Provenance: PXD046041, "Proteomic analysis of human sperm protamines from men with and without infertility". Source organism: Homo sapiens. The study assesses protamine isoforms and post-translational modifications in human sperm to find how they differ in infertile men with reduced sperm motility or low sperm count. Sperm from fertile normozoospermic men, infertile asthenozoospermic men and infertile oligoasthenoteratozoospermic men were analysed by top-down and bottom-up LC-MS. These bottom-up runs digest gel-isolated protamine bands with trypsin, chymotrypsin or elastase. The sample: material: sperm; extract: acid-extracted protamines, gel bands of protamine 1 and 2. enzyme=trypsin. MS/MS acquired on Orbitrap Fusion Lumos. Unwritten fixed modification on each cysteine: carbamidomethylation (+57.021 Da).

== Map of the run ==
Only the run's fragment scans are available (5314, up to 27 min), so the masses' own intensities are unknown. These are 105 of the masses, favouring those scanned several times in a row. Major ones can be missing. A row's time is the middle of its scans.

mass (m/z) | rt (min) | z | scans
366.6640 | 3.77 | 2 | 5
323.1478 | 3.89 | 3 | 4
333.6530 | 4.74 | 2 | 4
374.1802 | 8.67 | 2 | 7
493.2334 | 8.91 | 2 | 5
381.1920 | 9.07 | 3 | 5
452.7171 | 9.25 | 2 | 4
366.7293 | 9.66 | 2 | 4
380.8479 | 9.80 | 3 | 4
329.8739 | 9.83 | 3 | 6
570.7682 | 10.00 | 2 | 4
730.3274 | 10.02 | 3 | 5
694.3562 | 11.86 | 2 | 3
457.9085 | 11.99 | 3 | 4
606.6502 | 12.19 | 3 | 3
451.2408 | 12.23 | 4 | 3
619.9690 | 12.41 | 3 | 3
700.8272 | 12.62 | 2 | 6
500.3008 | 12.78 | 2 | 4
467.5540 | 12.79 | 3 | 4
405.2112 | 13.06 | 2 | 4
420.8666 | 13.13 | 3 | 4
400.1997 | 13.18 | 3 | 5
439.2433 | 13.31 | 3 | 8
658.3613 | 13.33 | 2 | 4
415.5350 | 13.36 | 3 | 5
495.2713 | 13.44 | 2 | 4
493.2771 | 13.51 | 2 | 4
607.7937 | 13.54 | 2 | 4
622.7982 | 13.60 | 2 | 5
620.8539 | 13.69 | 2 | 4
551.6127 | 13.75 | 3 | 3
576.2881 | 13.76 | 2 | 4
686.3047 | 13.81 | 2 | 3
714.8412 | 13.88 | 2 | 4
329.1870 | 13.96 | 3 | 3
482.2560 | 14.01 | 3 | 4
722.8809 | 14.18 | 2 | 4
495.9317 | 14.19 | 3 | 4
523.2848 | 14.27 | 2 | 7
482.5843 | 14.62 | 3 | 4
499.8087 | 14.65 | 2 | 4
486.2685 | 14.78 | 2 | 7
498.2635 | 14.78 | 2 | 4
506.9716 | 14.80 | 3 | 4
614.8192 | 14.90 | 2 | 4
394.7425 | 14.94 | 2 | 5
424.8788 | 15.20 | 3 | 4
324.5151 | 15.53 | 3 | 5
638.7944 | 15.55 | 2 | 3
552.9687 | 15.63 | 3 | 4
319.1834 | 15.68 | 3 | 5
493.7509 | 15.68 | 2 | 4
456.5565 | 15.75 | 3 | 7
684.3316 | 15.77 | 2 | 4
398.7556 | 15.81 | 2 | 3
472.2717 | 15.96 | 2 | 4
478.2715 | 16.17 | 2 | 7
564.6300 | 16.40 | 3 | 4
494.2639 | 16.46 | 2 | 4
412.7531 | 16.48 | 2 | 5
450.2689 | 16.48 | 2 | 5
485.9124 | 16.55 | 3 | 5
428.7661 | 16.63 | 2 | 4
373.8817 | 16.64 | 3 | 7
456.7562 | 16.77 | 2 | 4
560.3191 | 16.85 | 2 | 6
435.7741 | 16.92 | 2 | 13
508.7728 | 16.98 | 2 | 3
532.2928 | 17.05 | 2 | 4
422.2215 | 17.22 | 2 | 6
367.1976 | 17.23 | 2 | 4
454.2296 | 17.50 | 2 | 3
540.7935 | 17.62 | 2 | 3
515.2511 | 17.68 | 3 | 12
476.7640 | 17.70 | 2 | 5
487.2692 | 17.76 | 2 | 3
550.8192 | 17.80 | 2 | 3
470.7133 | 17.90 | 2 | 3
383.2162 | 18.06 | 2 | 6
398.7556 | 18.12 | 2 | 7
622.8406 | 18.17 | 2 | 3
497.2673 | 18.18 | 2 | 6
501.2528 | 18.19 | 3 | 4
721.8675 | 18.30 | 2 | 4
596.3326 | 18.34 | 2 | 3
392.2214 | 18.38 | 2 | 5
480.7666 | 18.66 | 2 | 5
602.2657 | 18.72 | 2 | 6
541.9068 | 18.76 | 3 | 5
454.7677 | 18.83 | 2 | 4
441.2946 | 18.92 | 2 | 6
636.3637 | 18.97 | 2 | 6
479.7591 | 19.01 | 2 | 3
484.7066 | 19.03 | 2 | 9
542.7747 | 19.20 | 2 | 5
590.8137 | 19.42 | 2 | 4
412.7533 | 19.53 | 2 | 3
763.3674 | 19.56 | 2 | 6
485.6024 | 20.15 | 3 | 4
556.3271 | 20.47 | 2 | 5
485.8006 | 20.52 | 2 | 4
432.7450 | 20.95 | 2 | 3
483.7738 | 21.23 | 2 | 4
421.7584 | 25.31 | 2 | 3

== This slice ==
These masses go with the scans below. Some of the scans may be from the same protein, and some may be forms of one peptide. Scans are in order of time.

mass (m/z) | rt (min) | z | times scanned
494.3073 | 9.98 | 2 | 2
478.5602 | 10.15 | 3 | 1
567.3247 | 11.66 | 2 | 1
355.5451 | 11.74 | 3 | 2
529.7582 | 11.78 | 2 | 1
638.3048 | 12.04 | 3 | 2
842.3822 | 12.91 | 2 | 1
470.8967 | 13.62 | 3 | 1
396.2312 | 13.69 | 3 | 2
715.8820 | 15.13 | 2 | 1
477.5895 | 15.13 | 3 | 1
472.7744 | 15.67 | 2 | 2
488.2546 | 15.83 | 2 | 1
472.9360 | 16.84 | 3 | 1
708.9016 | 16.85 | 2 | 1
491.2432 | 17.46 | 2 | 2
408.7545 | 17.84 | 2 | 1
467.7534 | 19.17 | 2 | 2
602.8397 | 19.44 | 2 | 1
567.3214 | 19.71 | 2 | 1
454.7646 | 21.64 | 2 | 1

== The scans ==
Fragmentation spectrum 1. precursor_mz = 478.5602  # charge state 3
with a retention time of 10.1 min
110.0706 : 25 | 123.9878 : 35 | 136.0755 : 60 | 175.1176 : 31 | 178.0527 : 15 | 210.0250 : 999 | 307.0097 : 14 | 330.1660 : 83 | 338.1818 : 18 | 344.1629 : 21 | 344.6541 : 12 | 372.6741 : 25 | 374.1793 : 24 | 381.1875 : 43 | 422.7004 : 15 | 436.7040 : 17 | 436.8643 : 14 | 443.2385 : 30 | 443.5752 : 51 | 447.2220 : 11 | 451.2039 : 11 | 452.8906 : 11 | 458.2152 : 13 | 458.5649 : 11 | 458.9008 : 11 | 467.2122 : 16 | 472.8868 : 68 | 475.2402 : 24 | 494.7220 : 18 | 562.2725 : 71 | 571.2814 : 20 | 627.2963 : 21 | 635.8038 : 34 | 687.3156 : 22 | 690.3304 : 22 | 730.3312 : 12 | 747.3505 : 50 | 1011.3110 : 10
Rank 1: YERTHGQSHYR (prob. 99%)
From: Protamine-2 (PRM2, P04554)
What each peak is: 110.0706 imm H, 136.0755 imm Y, 175.1176 y1, 338.1818 y2, 344.1629 b5 2+, 372.6741 b6 2+, 374.1793 y6 2+, 436.7040 b7 2+, 458.2152 y3-NH3, 472.8868 prec-NH3 3+, 475.2402 y3, 562.2725 y4, 571.2814 y9 2+, 627.2963 y10-NH3 2+, 635.8038 y10 2+, 687.3156 b5, 690.3304 y5, 730.3312 y6-NH3, 747.3505 y6

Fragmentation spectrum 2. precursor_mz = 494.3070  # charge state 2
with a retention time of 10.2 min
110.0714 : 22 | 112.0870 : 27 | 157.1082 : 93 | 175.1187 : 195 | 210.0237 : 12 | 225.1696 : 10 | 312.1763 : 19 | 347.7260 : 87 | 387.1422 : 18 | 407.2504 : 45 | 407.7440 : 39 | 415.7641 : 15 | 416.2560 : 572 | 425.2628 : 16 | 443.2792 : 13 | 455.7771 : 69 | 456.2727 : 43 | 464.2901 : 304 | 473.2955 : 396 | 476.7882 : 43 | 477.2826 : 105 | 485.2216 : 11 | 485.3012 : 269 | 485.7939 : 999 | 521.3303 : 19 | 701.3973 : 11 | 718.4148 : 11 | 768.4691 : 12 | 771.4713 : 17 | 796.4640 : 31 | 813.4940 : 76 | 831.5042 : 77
Rank 1: RLHRIHR (prob. 98%)
From: Protamine-2 (PRM2, P04554)
What each peak is: 110.0714 imm H, 112.0870 imm R-NH3, 157.1082 y1-H2O, 175.1187 y1, 312.1763 y2, 407.2504 b3, 407.7440 y6-NH3 2+, 416.2560 y6 2+, 425.2628 y3, 485.3012 prec-H2O 2+, 485.7939 prec-NH3 2+, 701.3973 y5-NH3, 718.4148 y5, 796.4640 b6-NH3, 813.4940 b6, 831.5042 y6

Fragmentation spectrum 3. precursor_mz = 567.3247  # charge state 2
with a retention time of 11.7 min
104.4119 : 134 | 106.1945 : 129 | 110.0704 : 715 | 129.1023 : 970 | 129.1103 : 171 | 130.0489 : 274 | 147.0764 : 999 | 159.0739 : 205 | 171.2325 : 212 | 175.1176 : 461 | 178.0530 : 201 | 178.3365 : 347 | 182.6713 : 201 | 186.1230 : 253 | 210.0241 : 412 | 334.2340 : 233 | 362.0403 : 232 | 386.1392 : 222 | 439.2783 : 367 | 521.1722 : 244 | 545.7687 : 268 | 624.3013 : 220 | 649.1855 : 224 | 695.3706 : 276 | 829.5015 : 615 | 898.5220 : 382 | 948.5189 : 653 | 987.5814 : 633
Rank 1: GKPRPPPVSAQ (prob. 70%)
From: Cilia- and flagella-associated protein 90 (CFAP90, A4QMS7), if the peptide is right
What each peak is: 130.0489 y1-NH3, 147.0764 y1, 186.1230 b2, 439.2783 b4, 695.3706 y7, 829.5015 b8, 898.5220 b9-H2O, 948.5189 y9, 987.5814 b10

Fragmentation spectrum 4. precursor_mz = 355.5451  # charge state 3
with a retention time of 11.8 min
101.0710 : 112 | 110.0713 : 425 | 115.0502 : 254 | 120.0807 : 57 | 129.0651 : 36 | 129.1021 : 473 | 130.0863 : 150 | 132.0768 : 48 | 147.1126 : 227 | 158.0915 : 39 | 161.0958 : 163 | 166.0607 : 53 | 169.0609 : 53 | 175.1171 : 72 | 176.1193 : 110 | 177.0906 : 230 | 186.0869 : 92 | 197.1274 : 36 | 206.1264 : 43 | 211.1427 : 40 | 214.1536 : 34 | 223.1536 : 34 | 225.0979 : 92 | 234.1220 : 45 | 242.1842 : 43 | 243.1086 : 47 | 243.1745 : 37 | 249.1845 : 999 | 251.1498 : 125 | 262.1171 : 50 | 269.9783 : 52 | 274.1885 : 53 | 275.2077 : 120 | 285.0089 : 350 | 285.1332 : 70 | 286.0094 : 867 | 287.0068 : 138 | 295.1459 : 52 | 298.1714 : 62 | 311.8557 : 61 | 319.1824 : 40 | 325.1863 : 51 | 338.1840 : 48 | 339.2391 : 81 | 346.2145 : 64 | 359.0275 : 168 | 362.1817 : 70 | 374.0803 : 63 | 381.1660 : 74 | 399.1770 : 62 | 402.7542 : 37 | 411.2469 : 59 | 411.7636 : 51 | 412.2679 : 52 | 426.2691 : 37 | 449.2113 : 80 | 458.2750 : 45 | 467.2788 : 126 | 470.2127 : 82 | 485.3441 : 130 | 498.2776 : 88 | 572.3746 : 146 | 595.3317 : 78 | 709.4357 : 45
Rank 1: GGQLHSPLKK (prob. 99%)
From: Protein FAM209A (FAM209A, Q5JX71)
What each peak is: 101.0710 imm Q, 110.0713 imm H, 115.0502 b2, 129.1021 y1-H2O, 130.0863 y1-NH3, 147.1126 y1, 225.0979 b3-H2O, 243.1086 b3, 243.1745 y4 2+, 275.2077 y2, 338.1840 b4-H2O, 339.2391 int. PLK, 346.2145 y6-H2O 2+, 402.7542 y7-H2O 2+, 411.7636 y7 2+, 412.2679 y7 2+ 13C, 426.2691 int. SPLK, 467.2788 y8-NH3 2+, 485.3441 y4, 572.3746 y5, 709.4357 y6

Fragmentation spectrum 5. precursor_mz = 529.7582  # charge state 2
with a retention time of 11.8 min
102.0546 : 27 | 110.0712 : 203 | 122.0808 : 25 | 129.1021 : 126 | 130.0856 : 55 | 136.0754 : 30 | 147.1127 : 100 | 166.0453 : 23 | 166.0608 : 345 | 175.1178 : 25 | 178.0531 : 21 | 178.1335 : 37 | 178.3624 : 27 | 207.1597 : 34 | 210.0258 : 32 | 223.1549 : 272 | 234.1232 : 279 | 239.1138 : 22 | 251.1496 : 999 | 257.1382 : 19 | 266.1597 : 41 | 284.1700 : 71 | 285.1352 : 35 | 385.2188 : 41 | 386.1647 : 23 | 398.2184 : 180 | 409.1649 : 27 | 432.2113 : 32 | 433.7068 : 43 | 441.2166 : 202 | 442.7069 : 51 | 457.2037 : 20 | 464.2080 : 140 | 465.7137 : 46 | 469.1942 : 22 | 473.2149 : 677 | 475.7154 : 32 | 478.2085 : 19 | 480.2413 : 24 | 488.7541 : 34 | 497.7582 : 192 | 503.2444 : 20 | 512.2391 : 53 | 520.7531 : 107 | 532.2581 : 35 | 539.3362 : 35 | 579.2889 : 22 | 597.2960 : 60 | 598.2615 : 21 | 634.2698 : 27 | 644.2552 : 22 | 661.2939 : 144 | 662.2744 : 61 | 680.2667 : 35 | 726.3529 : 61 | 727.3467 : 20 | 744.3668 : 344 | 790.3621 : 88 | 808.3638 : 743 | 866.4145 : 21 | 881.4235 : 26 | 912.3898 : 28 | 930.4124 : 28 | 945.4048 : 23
Rank 1: LHFEM[+15.9949]THK (prob. 99%)
From: A-kinase anchor protein 3 (AKAP3, O75969)
What each peak is: 102.0546 imm E, 110.0712 imm H, 129.1021 y1-H2O, 130.0856 y1-NH3, 147.1127 y1, 223.1549 a2, 239.1138 int. TH, 251.1496 b2, 257.1382 int. HF-CO, 266.1597 y2-H2O, 284.1700 y2, 285.1352 int. HF, 385.2188 y3, 398.2184 b3, 441.2166 y7-CH4SO 2+, 464.2080 y7-H2O 2+, 473.2149 y7 2+, 497.7582 prec-CH4SO 2+, 520.7531 prec-H2O 2+, 532.2581 y4, 597.2960 y5-CH4SO, 661.2939 y5, 744.3668 y6-CH4SO, 790.3621 y6-H2O, 808.3638 y6, 881.4235 y7-CH4SO

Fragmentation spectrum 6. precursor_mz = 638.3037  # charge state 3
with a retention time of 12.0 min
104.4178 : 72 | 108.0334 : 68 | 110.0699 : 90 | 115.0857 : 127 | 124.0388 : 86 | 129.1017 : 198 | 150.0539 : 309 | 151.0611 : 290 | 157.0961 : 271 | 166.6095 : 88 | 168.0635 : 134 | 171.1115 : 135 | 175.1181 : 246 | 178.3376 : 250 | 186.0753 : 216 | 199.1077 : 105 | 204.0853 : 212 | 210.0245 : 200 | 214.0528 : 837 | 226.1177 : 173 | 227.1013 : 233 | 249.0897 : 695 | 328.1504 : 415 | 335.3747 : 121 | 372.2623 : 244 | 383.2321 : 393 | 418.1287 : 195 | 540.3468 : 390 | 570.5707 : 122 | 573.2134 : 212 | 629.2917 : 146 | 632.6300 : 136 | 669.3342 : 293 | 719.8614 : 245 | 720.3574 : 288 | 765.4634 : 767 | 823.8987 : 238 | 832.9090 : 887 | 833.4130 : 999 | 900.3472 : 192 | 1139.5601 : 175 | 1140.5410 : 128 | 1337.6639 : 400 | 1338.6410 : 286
Rank 1: TM[+15.9949]PETPTGDSDPQPAPKK (prob. 90%)
From: Sperm protein associated with the nucleus on the X chromosome B1 (SPANXB1, Q9NS25)
What each peak is: 129.1017 y1-H2O, 249.0897 b2, 328.1504 int. PET, 372.2623 y3, 383.2321 y7 2+, 540.3468 y5, 573.2134 int. PTGDSD, 632.6300 prec-NH3 3+, 669.3342 y13 2+, 719.8614 y14 2+, 720.3574 y14 2+ 13C, 765.4634 y7, 823.8987 y16-H2O 2+, 832.9090 y16 2+, 833.4130 y16 2+ 13C, 1139.5601 y11, 1337.6639 y13

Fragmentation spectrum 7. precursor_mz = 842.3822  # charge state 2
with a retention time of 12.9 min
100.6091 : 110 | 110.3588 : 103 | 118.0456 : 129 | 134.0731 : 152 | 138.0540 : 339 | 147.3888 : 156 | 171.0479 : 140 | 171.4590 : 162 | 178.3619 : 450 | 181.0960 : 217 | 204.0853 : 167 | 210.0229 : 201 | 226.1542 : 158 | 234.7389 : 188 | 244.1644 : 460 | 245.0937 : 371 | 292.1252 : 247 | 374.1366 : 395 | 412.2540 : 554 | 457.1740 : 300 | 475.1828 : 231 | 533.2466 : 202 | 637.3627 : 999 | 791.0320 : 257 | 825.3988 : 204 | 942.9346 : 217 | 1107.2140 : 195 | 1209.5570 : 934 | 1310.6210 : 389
Rank 1: M[+15.9949]PETPTGDSDPQPAPK (prob. 85%)
From: Sperm protein associated with the nucleus on the X chromosome B1 (SPANXB1, Q9NS25) (or a close relative)
What each peak is: 181.0960 b2-CH4SO, 226.1542 y2-H2O, 244.1644 y2, 245.0937 b2, 374.1366 b3, 412.2540 y4, 457.1740 b4-H2O, 475.1828 b4, 637.3627 y6, 1209.5570 y12, 1310.6210 y13

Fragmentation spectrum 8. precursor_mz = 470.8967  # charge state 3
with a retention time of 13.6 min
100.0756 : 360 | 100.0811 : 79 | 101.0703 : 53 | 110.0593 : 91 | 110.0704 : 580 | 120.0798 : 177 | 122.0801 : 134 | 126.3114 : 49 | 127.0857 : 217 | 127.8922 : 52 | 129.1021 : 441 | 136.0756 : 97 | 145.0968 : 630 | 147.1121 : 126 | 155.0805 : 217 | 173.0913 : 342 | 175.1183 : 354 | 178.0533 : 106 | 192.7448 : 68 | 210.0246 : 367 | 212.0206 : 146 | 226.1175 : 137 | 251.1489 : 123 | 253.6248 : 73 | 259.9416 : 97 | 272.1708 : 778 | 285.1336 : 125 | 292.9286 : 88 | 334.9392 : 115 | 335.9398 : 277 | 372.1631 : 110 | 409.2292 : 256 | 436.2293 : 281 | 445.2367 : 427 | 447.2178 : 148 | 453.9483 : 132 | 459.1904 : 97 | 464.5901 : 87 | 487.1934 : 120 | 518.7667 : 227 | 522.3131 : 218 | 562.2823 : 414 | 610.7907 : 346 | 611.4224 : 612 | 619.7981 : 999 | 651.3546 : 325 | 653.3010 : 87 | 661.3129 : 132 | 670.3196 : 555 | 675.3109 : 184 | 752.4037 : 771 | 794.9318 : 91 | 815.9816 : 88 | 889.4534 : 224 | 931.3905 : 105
Rank 1: ATDSFHTELHPR (prob. 99%)
From: Dickkopf-like protein 1 (DKKL1, Q9UK85)
What each peak is: 110.0704 imm H, 120.0798 imm F, 145.0968 a2, 155.0805 b2-H2O, 173.0913 b2, 175.1183 y1, 251.1489 int. LH, 272.1708 y2, 285.1336 int. FH, 372.1631 int. SFH, 409.2292 y3, 436.2293 y7-H2O 2+, 445.2367 y7 2+, 447.2178 y11 3+, 487.1934 int. DSFH, 518.7667 y8 2+, 522.3131 y4, 562.2823 y9 2+, 610.7907 y10-H2O 2+, 619.7981 y10 2+, 651.3546 y5, 661.3129 y11-H2O 2+, 670.3196 y11 2+, 752.4037 y6, 889.4534 y7

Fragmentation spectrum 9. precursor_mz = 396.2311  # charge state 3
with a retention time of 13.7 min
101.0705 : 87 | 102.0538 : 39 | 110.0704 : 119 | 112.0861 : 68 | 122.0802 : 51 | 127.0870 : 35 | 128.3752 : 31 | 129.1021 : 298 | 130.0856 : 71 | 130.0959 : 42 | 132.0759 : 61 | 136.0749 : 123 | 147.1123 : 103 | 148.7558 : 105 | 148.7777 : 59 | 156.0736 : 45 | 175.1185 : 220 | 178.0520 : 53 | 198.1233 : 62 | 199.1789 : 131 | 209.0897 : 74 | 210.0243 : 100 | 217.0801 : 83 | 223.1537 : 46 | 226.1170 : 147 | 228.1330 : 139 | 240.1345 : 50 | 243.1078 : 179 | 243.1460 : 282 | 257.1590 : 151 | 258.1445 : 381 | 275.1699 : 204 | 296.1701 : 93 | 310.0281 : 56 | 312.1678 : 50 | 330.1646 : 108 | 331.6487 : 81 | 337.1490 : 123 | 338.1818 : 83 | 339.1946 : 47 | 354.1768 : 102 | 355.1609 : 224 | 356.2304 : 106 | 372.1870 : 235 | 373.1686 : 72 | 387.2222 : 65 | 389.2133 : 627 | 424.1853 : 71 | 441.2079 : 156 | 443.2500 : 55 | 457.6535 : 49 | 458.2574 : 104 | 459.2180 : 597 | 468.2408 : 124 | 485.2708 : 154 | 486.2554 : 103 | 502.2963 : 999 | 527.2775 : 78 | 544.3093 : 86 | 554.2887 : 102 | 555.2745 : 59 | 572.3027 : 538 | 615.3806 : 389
Rank 1: NKSEILLNQK (prob. 99%)
From: Cilia- and flagella-associated protein 276 (CFAP276, Q5T5A4)
What each peak is: 101.0705 imm Q, 102.0538 imm E, 129.1021 y1-H2O, 130.0856 y1-NH3, 147.1123 y1, 217.0801 int. SE, 226.1170 b2-NH3, 228.1330 int. LN, 243.1078 int. NQ, 243.1460 b2, 257.1590 y2-H2O, 258.1445 y2-NH3, 275.1699 y2, 312.1678 b3-H2O, 330.1646 int. SEI, 372.1870 y3-NH3, 389.2133 y3, 441.2079 b4-H2O, 443.2500 int. SEIL, 458.2574 int. KSEI, 459.2180 b4, 485.2708 y4-NH3, 502.2963 y4, 544.3093 a5, 554.2887 b5-H2O, 555.2745 b5-NH3, 572.3027 b5, 615.3806 y5

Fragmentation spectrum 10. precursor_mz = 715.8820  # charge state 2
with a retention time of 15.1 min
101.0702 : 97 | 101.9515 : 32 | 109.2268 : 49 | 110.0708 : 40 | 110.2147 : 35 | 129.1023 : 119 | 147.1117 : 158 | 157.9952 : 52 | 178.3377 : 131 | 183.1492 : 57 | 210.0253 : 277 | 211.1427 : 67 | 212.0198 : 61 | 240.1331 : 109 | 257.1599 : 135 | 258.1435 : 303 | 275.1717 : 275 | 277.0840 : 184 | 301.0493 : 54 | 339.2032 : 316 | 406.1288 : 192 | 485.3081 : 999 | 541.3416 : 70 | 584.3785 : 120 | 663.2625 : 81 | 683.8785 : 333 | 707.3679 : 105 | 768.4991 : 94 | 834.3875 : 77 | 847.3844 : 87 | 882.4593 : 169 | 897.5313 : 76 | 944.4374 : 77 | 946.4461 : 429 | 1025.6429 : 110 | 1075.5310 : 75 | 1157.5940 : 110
Rank 1: M[+15.9949]EEKEALVPIQK (prob. 99%)
From: Dickkopf-like protein 1 (DKKL1, Q9UK85)
What each peak is: 101.0702 imm Q, 129.1023 y1-H2O, 147.1117 y1, 183.1492 int. PI-CO, 211.1427 int. PI, 257.1599 y2-H2O, 258.1435 y2-NH3, 275.1717 y2, 277.0840 b2, 339.2032 int. PIQ, 406.1288 b3, 485.3081 y4, 584.3785 y5, 663.2625 b5, 683.8785 prec-CH4SO 2+, 707.3679 prec-NH3 2+, 768.4991 y7, 847.3844 b7, 882.4593 b8-CH4SO, 897.5313 y8, 946.4461 b8, 1025.6429 y9

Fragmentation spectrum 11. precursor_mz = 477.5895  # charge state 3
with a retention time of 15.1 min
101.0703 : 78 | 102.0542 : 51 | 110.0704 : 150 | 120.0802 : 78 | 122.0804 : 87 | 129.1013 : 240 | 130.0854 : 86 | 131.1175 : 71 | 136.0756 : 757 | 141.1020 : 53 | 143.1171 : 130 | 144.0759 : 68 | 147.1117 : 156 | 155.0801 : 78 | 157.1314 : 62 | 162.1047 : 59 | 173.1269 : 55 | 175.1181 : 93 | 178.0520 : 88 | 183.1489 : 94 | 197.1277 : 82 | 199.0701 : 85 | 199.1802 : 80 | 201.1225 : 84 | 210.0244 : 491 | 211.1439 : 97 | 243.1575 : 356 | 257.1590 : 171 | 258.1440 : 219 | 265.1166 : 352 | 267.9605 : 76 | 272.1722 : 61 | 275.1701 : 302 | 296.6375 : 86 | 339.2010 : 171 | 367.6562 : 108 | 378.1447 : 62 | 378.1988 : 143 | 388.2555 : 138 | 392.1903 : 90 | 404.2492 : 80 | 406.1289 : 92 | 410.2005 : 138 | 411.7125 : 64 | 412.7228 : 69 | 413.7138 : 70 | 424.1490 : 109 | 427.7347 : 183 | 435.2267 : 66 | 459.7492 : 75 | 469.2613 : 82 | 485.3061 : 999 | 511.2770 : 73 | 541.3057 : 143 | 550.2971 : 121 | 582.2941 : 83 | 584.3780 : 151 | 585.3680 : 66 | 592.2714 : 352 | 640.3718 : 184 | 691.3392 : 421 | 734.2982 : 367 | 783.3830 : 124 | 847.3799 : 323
The same neutral mass as scan 10, in a different charge state and at about the same time. Recurring here: scan 10's b3, b7, y1, y2, y4 and y5.
Rank 1: M[+15.9949]EEKEALVPIQK (prob. 99%)
From: Dickkopf-like protein 1 (DKKL1, Q9UK85)
What each peak is: 101.0703 imm Q, 102.0542 imm E, 129.1013 y1-H2O, 130.0854 y1-NH3, 147.1117 y1, 243.1575 y4 2+, 257.1590 y2-H2O, 258.1440 y2-NH3, 275.1701 y2, 339.2010 int. PIQ, 367.6562 b6 2+, 388.2555 y3, 406.1289 b3, 485.3061 y4, 584.3780 y5, 734.2982 b6, 783.3830 b7-CH4SO, 847.3799 b7

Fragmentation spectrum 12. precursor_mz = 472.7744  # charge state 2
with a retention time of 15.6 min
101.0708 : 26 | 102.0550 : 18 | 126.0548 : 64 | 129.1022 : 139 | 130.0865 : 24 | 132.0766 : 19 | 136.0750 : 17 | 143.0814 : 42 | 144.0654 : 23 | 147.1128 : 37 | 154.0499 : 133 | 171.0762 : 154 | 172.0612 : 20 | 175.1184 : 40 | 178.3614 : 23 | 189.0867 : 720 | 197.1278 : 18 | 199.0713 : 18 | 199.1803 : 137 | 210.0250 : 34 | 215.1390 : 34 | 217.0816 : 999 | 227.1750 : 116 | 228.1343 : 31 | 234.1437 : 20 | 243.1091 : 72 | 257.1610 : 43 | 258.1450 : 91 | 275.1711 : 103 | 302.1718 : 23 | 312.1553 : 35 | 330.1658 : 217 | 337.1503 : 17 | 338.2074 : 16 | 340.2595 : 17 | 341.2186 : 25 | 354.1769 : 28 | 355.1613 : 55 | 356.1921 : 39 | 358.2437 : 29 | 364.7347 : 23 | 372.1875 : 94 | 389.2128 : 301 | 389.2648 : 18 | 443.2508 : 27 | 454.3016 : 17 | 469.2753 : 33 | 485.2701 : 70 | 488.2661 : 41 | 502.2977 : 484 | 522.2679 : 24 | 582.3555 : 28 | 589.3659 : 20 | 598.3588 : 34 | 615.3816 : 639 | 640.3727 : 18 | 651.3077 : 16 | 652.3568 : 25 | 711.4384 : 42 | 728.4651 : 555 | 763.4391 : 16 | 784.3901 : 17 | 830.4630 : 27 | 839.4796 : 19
Compared with scan 9, the neutral mass is about 242.14 Da lighter. Shared peaks include scan 9's y1, y2, y3, y4 and y5. Moved by the same mass: that scan's b4 to 217.0816 (b2 here), b5 to 330.1658 (b3 here).
Rank 1: SEILLNQK (prob. 99%)
From: Cilia- and flagella-associated protein 276 (CFAP276, Q5T5A4)
What each peak is: 101.0708 imm Q, 102.0550 imm E, 129.1022 y1-H2O, 130.0865 y1-NH3, 147.1128 y1, 189.0867 a2, 199.0713 b2-H2O, 199.1803 int. IL-CO, 217.0816 b2, 227.1750 int. IL, 228.1343 int. LN, 243.1091 int. NQ, 257.1610 y2-H2O, 258.1450 y2-NH3, 275.1711 y2, 302.1718 a3, 312.1553 b3-H2O, 330.1658 b3, 340.2595 int. ILL, 341.2186 int. LLN, 356.1921 int. LNQ, 364.7347 y6 2+, 372.1875 y3-NH3, 389.2128 y3, 443.2508 b4, 454.3016 int. ILLN, 469.2753 int. LLNQ, 485.2701 y4-NH3, 502.2977 y4, 598.3588 y5-NH3, 615.3816 y5, 711.4384 y6-NH3, 728.4651 y6

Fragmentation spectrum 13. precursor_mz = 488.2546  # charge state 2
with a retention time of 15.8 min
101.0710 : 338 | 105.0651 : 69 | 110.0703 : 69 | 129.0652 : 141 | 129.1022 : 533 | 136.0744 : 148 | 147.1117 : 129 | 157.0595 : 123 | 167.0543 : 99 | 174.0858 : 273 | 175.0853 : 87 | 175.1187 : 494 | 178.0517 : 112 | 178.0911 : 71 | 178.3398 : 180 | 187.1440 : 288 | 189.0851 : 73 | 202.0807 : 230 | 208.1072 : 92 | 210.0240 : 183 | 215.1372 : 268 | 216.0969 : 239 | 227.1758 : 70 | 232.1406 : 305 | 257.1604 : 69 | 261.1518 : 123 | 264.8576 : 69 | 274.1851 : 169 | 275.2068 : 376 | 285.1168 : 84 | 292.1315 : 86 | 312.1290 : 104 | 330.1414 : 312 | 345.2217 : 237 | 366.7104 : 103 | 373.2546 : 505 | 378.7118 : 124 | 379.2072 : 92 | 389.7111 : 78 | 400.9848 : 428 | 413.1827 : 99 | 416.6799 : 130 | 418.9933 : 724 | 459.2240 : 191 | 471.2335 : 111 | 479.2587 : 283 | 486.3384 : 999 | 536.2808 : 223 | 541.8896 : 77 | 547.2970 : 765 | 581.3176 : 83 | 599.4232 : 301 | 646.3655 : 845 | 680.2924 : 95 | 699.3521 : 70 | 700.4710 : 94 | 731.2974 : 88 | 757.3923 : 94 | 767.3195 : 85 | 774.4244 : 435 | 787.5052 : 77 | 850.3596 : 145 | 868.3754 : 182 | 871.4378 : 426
Rank 1: NSQVW[+15.9949]LGR (prob. 90%)
From: Kallikrein-2 (KLK2, P20151)
What each peak is: 101.0710 imm Q, 174.0858 a2, 175.1187 y1, 202.0807 b2, 232.1406 y2, 312.1290 b3-H2O, 330.1414 b3, 345.2217 y3, 379.2072 y6-NH3 2+, 547.2970 y4, 646.3655 y5, 757.3923 y6-NH3, 774.4244 y6

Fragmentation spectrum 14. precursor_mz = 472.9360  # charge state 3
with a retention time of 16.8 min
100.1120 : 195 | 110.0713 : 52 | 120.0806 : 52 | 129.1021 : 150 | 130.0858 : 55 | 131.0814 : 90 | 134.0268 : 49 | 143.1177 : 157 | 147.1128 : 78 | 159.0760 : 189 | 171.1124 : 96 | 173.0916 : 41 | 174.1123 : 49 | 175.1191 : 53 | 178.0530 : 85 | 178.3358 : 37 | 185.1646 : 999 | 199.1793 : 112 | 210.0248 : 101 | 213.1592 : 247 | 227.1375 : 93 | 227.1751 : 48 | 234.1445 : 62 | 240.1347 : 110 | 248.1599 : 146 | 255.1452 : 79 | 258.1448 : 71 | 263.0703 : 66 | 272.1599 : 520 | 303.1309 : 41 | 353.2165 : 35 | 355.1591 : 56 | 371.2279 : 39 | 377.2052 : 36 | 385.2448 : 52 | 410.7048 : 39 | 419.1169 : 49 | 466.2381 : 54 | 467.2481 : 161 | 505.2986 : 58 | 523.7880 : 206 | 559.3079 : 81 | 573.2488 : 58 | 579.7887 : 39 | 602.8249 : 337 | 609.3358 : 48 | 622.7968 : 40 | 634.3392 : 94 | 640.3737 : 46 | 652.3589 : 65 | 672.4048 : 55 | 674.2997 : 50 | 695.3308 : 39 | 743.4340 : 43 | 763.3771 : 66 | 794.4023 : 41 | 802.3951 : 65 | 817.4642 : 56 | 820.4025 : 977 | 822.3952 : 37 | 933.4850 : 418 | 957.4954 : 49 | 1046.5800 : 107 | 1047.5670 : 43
Rank 1: LVSALIGEEKETK (prob. 99%)
From: A-kinase anchor protein 4 (AKAP4, Q5JQC9)
What each peak is: 129.1021 y1-H2O, 130.0858 y1-NH3, 131.0814 int. SA-CO, 143.1177 int. IG-CO, 147.1128 y1, 159.0760 int. SA, 171.1124 int. IG, 185.1646 a2, 199.1793 int. LI-CO, 213.1592 b2, 227.1751 int. LI, 240.1347 int. EK-H2O, 248.1599 y2, 258.1448 int. EK, 272.1599 int. SAL, 353.2165 b4-H2O, 371.2279 b4, 377.2052 y3, 385.2448 int. SALI, 410.7048 y7 2+, 467.2481 y8 2+, 505.2986 y4, 523.7880 y9 2+, 559.3079 y10 2+, 602.8249 y11 2+, 634.3392 y5, 652.3589 y12 2+, 763.3771 y6, 802.3951 y7-H2O, 820.4025 y7, 933.4850 y8, 1046.5800 y9

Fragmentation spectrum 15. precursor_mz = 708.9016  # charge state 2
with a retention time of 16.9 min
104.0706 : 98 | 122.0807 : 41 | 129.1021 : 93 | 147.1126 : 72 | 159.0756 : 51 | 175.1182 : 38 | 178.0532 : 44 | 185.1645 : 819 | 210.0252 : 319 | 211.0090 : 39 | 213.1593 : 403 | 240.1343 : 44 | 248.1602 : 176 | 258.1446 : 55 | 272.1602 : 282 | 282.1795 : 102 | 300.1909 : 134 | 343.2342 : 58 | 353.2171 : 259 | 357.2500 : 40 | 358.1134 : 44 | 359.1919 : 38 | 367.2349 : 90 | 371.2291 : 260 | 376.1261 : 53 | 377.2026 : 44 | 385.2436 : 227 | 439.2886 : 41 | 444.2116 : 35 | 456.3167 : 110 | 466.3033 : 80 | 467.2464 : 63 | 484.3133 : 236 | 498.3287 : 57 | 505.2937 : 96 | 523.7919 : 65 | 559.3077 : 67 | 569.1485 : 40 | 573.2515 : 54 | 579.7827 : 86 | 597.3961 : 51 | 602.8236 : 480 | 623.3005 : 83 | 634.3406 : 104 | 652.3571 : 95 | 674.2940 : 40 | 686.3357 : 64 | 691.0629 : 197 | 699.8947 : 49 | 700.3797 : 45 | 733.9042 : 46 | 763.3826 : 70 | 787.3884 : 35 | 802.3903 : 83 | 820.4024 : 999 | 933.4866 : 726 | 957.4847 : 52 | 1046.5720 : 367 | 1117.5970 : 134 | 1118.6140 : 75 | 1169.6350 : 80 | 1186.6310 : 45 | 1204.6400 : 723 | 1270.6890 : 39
The same neutral mass as scan 14, at another charge and at about the same time. The peaks in common include that scan's y7, y8, y8 2+, y9, y9 2+, y10 2+, y11 2+ and y12 2+.
Rank 1: LVSALIGEEKETK (prob. 99%)
From: A-kinase anchor protein 4 (AKAP4, Q5JQC9)
What each peak is: 129.1021 y1-H2O, 147.1126 y1, 159.0756 int. SA, 185.1645 a2, 213.1593 b2, 240.1343 int. EK-H2O, 248.1602 y2, 258.1446 int. EK, 272.1602 int. SAL, 282.1795 b3-H2O, 300.1909 b3, 343.2342 a4, 353.2171 b4-H2O, 359.1919 y3-H2O, 371.2291 b4, 377.2026 y3, 385.2436 int. SALI, 444.2116 int. GEEK, 456.3167 a5, 466.3033 b5-H2O, 467.2464 y8 2+, 484.3133 b5, 505.2937 y4, 523.7919 y9 2+, 559.3077 y10 2+, 597.3961 b6, 602.8236 y11 2+, 634.3406 y5, 652.3571 y12 2+, 699.8947 prec-H2O 2+, 700.3797 prec-NH3 2+, 763.3826 y6, 802.3903 y7-H2O, 820.4024 y7, 933.4866 y8, 1046.5720 y9, 1169.6350 b11, 1186.6310 y11-H2O, 1204.6400 y11, 1270.6890 b12

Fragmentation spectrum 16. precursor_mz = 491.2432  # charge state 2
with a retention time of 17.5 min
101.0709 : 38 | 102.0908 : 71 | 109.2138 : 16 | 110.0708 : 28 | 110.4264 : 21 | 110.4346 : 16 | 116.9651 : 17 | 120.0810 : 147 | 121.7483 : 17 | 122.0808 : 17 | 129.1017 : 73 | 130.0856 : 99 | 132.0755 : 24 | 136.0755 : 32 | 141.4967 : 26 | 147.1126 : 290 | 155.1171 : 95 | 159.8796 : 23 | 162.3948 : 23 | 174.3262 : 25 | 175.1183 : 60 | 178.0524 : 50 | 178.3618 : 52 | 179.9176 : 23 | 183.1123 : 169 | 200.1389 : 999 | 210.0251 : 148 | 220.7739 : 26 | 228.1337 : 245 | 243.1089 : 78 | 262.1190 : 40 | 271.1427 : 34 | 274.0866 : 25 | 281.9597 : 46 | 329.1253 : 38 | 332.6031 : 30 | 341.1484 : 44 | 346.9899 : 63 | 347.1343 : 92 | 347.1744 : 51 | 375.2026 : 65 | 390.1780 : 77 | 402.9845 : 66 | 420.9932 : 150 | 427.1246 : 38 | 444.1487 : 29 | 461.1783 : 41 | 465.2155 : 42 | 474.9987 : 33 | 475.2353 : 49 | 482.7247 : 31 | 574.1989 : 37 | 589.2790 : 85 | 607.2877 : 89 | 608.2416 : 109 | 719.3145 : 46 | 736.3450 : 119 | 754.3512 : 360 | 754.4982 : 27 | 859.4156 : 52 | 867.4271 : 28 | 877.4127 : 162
Rank 1: NLFNQW[+31.9898]K (prob. 90%)
From: A-kinase anchor protein 4 (AKAP4, Q5JQC9)
What each peak is: 101.0709 imm Q, 120.0810 imm F, 129.1017 y1-H2O, 130.0856 y1-NH3, 147.1126 y1, 200.1389 a2, 228.1337 b2, 243.1089 int. NQ, 262.1190 int. FN, 347.1343 int. QW[+31.9898], 375.2026 b3, 390.1780 int. FNQ, 461.1783 int. NQW[+31.9898], 482.7247 prec-NH3 2+, 607.2877 y4, 608.2416 int. FNQW[+31.9898], 754.3512 y5, 867.4271 y6

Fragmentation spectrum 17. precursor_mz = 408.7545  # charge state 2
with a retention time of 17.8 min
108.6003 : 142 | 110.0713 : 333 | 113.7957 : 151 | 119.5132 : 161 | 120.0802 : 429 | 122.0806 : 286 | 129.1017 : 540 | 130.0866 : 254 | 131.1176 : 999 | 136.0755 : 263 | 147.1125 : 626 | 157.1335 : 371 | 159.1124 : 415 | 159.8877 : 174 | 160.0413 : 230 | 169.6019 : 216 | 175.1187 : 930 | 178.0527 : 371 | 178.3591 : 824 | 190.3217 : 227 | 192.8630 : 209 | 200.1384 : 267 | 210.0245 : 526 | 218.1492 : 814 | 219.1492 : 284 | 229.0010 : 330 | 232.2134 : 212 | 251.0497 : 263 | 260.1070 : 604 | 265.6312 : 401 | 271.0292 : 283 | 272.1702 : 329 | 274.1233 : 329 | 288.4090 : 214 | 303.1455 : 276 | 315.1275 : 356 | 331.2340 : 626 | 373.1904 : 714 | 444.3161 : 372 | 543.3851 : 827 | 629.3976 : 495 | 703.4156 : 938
Rank 1: LCVIIAK (prob. 99%)
From: A-kinase anchor protein 3 (AKAP3, O75969)
What each peak is: 129.1017 y1-H2O, 130.0866 y1-NH3, 147.1125 y1, 200.1384 y2-H2O, 218.1492 y2, 274.1233 b2, 331.2340 y3, 373.1904 b3, 444.3161 y4, 543.3851 y5, 703.4156 y6

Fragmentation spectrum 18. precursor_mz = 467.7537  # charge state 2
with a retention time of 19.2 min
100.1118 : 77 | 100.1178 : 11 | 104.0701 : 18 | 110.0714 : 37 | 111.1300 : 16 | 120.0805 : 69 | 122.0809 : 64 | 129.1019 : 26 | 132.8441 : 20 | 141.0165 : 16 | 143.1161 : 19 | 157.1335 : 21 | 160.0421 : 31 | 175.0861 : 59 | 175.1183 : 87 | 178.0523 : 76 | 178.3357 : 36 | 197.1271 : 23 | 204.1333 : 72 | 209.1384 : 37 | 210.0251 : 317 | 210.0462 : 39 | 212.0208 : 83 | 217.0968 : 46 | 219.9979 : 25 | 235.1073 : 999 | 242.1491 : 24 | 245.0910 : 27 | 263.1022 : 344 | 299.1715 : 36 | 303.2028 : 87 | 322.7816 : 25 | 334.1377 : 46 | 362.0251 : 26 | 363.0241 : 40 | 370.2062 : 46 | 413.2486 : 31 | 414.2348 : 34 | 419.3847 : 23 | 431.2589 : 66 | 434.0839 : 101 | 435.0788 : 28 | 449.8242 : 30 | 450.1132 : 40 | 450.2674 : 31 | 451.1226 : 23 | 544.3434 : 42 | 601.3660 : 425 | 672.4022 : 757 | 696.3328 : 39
Rank 1: DFAGIQVGK (prob. 99%)
From: Specifically androgen-regulated gene protein (SARG, Q9BW04)
What each peak is: 120.0805 imm F, 129.1019 y1-H2O, 204.1333 y2, 235.1073 a2, 242.1491 int. IQ, 245.0910 b2-H2O, 263.1022 b2, 299.1715 int. GIQ, 303.2028 y3, 334.1377 b3, 370.2062 int. AGIQ, 413.2486 y4-H2O, 414.2348 y4-NH3, 431.2589 y4, 544.3434 y5, 601.3660 y6, 672.4022 y7

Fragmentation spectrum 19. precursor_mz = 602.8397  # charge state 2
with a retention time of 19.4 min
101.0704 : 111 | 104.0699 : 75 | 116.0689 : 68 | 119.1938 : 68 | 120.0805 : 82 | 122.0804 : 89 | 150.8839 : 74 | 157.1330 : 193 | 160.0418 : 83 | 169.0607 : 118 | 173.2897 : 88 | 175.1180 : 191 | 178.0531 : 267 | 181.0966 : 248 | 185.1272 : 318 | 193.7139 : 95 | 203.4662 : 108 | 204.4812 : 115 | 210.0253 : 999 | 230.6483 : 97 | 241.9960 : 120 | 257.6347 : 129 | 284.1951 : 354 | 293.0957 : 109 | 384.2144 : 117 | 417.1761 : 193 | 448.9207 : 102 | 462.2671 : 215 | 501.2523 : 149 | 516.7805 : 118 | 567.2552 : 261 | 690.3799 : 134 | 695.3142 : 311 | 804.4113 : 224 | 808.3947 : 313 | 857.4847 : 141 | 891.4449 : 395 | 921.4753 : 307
Rank 1: ALVLLQSM[+15.9949]ASR (prob. 99%)
From: Coiled-coil domain-containing protein 27 (CCDC27, Q2M243)
What each peak is: 101.0704 imm Q, 157.1330 a2, 175.1180 y1, 185.1272 b2, 284.1951 b3, 567.2552 y5, 695.3142 y6, 808.3947 y7, 857.4847 y8-CH4SO, 921.4753 y8

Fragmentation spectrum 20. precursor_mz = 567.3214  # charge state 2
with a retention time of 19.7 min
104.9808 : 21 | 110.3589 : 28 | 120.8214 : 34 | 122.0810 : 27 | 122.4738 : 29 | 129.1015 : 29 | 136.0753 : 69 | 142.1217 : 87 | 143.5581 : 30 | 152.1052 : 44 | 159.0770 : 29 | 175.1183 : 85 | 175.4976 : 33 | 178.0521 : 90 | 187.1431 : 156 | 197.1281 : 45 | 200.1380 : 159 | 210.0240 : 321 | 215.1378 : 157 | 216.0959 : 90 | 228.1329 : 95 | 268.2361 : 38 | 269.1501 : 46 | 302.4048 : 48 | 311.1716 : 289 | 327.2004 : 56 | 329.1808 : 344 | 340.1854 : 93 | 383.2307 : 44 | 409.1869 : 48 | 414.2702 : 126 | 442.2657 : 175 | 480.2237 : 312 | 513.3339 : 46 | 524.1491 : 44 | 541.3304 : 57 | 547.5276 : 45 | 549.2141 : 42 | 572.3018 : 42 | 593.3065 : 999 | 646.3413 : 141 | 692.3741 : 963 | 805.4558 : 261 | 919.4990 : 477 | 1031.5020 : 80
Rank 1: LTNLVIAM[+31.9898]AR (prob. 90%)
From: A-kinase anchor protein 3 (AKAP3, O75969)
What each peak is: 175.1183 y1, 187.1431 a2, 197.1281 b2-H2O, 200.1380 int. NL-CO, 215.1378 b2, 216.0959 int. TN, 228.1329 int. NL, 311.1716 b3-H2O, 327.2004 int. NLV, 329.1808 b3, 409.1869 y3, 414.2702 a4, 442.2657 b4, 480.2237 y4, 513.3339 a5, 541.3304 b5, 593.3065 y5, 692.3741 y6, 805.4558 y7, 919.4990 y8

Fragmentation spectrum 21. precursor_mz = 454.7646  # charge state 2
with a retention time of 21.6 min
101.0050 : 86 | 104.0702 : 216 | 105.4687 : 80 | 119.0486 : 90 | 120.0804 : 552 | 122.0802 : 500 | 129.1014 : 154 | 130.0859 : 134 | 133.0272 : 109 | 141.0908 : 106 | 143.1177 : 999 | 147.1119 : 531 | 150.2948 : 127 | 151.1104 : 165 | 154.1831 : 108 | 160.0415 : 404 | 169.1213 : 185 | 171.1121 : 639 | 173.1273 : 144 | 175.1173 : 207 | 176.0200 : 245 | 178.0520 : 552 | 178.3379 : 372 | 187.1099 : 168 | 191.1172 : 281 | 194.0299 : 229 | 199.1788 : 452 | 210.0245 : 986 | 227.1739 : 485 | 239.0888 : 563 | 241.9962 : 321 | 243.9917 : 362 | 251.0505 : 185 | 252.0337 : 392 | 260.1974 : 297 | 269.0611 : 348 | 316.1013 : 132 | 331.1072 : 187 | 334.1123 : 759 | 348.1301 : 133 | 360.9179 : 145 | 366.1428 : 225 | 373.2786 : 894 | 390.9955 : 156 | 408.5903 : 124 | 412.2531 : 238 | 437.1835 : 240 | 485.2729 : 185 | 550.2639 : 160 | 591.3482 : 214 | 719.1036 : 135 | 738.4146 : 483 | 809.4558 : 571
Rank 1: VAFW[+31.9898]IIK (prob. 90%)
From: Dickkopf-like protein 1 (DKKL1, Q9UK85)
What each peak is: 120.0804 imm F, 129.1014 y1-H2O, 130.0859 y1-NH3, 143.1177 a2, 147.1119 y1, 171.1121 b2, 260.1974 y2, 373.2786 y3, 437.1835 int. AFW[+31.9898], 550.2639 int. AFW[+31.9898]I, 591.3482 y4, 738.4146 y5, 809.4558 y6

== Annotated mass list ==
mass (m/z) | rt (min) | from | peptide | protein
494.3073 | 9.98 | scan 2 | RLHRIHR | PRM2
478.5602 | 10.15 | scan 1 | YERTHGQSHYR | PRM2
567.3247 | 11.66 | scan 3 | GKPRPPPVSAQ (uncertain) | CFAP90, if the peptide is right
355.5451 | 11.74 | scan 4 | GGQLHSPLKK | FAM209A
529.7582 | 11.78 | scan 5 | LHFEM[+15.9949]THK | AKAP3
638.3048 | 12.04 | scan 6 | TM[+15.9949]PETPTGDSDPQPAPKK | SPANXB1
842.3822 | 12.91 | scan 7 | M[+15.9949]PETPTGDSDPQPAPK | SPANXB1 (or a close relative)
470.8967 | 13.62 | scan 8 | ATDSFHTELHPR | DKKL1
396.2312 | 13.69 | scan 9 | NKSEILLNQK | CFAP276
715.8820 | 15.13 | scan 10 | M[+15.9949]EEKEALVPIQK | DKKL1
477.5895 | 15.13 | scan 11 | M[+15.9949]EEKEALVPIQK | DKKL1
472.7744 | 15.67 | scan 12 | SEILLNQK | CFAP276
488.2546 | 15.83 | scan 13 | NSQVW[+15.9949]LGR | KLK2
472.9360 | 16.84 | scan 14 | LVSALIGEEKETK | AKAP4
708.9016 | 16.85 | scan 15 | LVSALIGEEKETK | AKAP4
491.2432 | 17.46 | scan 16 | NLFNQW[+31.9898]K | AKAP4
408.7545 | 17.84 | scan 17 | LCVIIAK | AKAP3
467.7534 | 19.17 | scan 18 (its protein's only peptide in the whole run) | DFAGIQVGK | SARG (rests on one peptide)
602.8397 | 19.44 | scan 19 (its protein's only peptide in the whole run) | ALVLLQSM[+15.9949]ASR | CCDC27 (rests on one peptide)
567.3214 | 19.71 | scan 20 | LTNLVIAM[+31.9898]AR | AKAP3
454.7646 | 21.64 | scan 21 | VAFW[+31.9898]IIK | DKKL1

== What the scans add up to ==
- Scans 1 and 2: 2 peptides of Protamine-2 (PRM2, P04554). These scans cover residues 44-54 and 62-68 of its 102 residues.
- Scans 5, 17 and 20: 3 peptides of A-kinase anchor protein 3 (AKAP3, O75969). These scans cover residues 97-104, 131-140 and 680-686 of its 853 residues.
- Scans 6 and 7: 2 peptides of Sperm protein associated with the nucleus on the X chromosome B1 (SPANXB1, Q9NS25). These scans cover residues 30-47 of its 103 residues. 1 of the peptides could also come from a close relative.
- Scans 8, 10, 11 and 21: 3 peptides of Dickkopf-like protein 1 (DKKL1, Q9UK85). These scans cover residues 143-173 of its 242 residues.
- Scans 9 and 12: 2 peptides of Cilia- and flagella-associated protein 276 (CFAP276, Q5T5A4). These scans cover residues 89-98 of its 169 residues.
- Scans 14, 15 and 16: 2 peptides of A-kinase anchor protein 4 (AKAP4, Q5JQC9). These scans cover residues 410-416 and 430-442 of its 854 residues.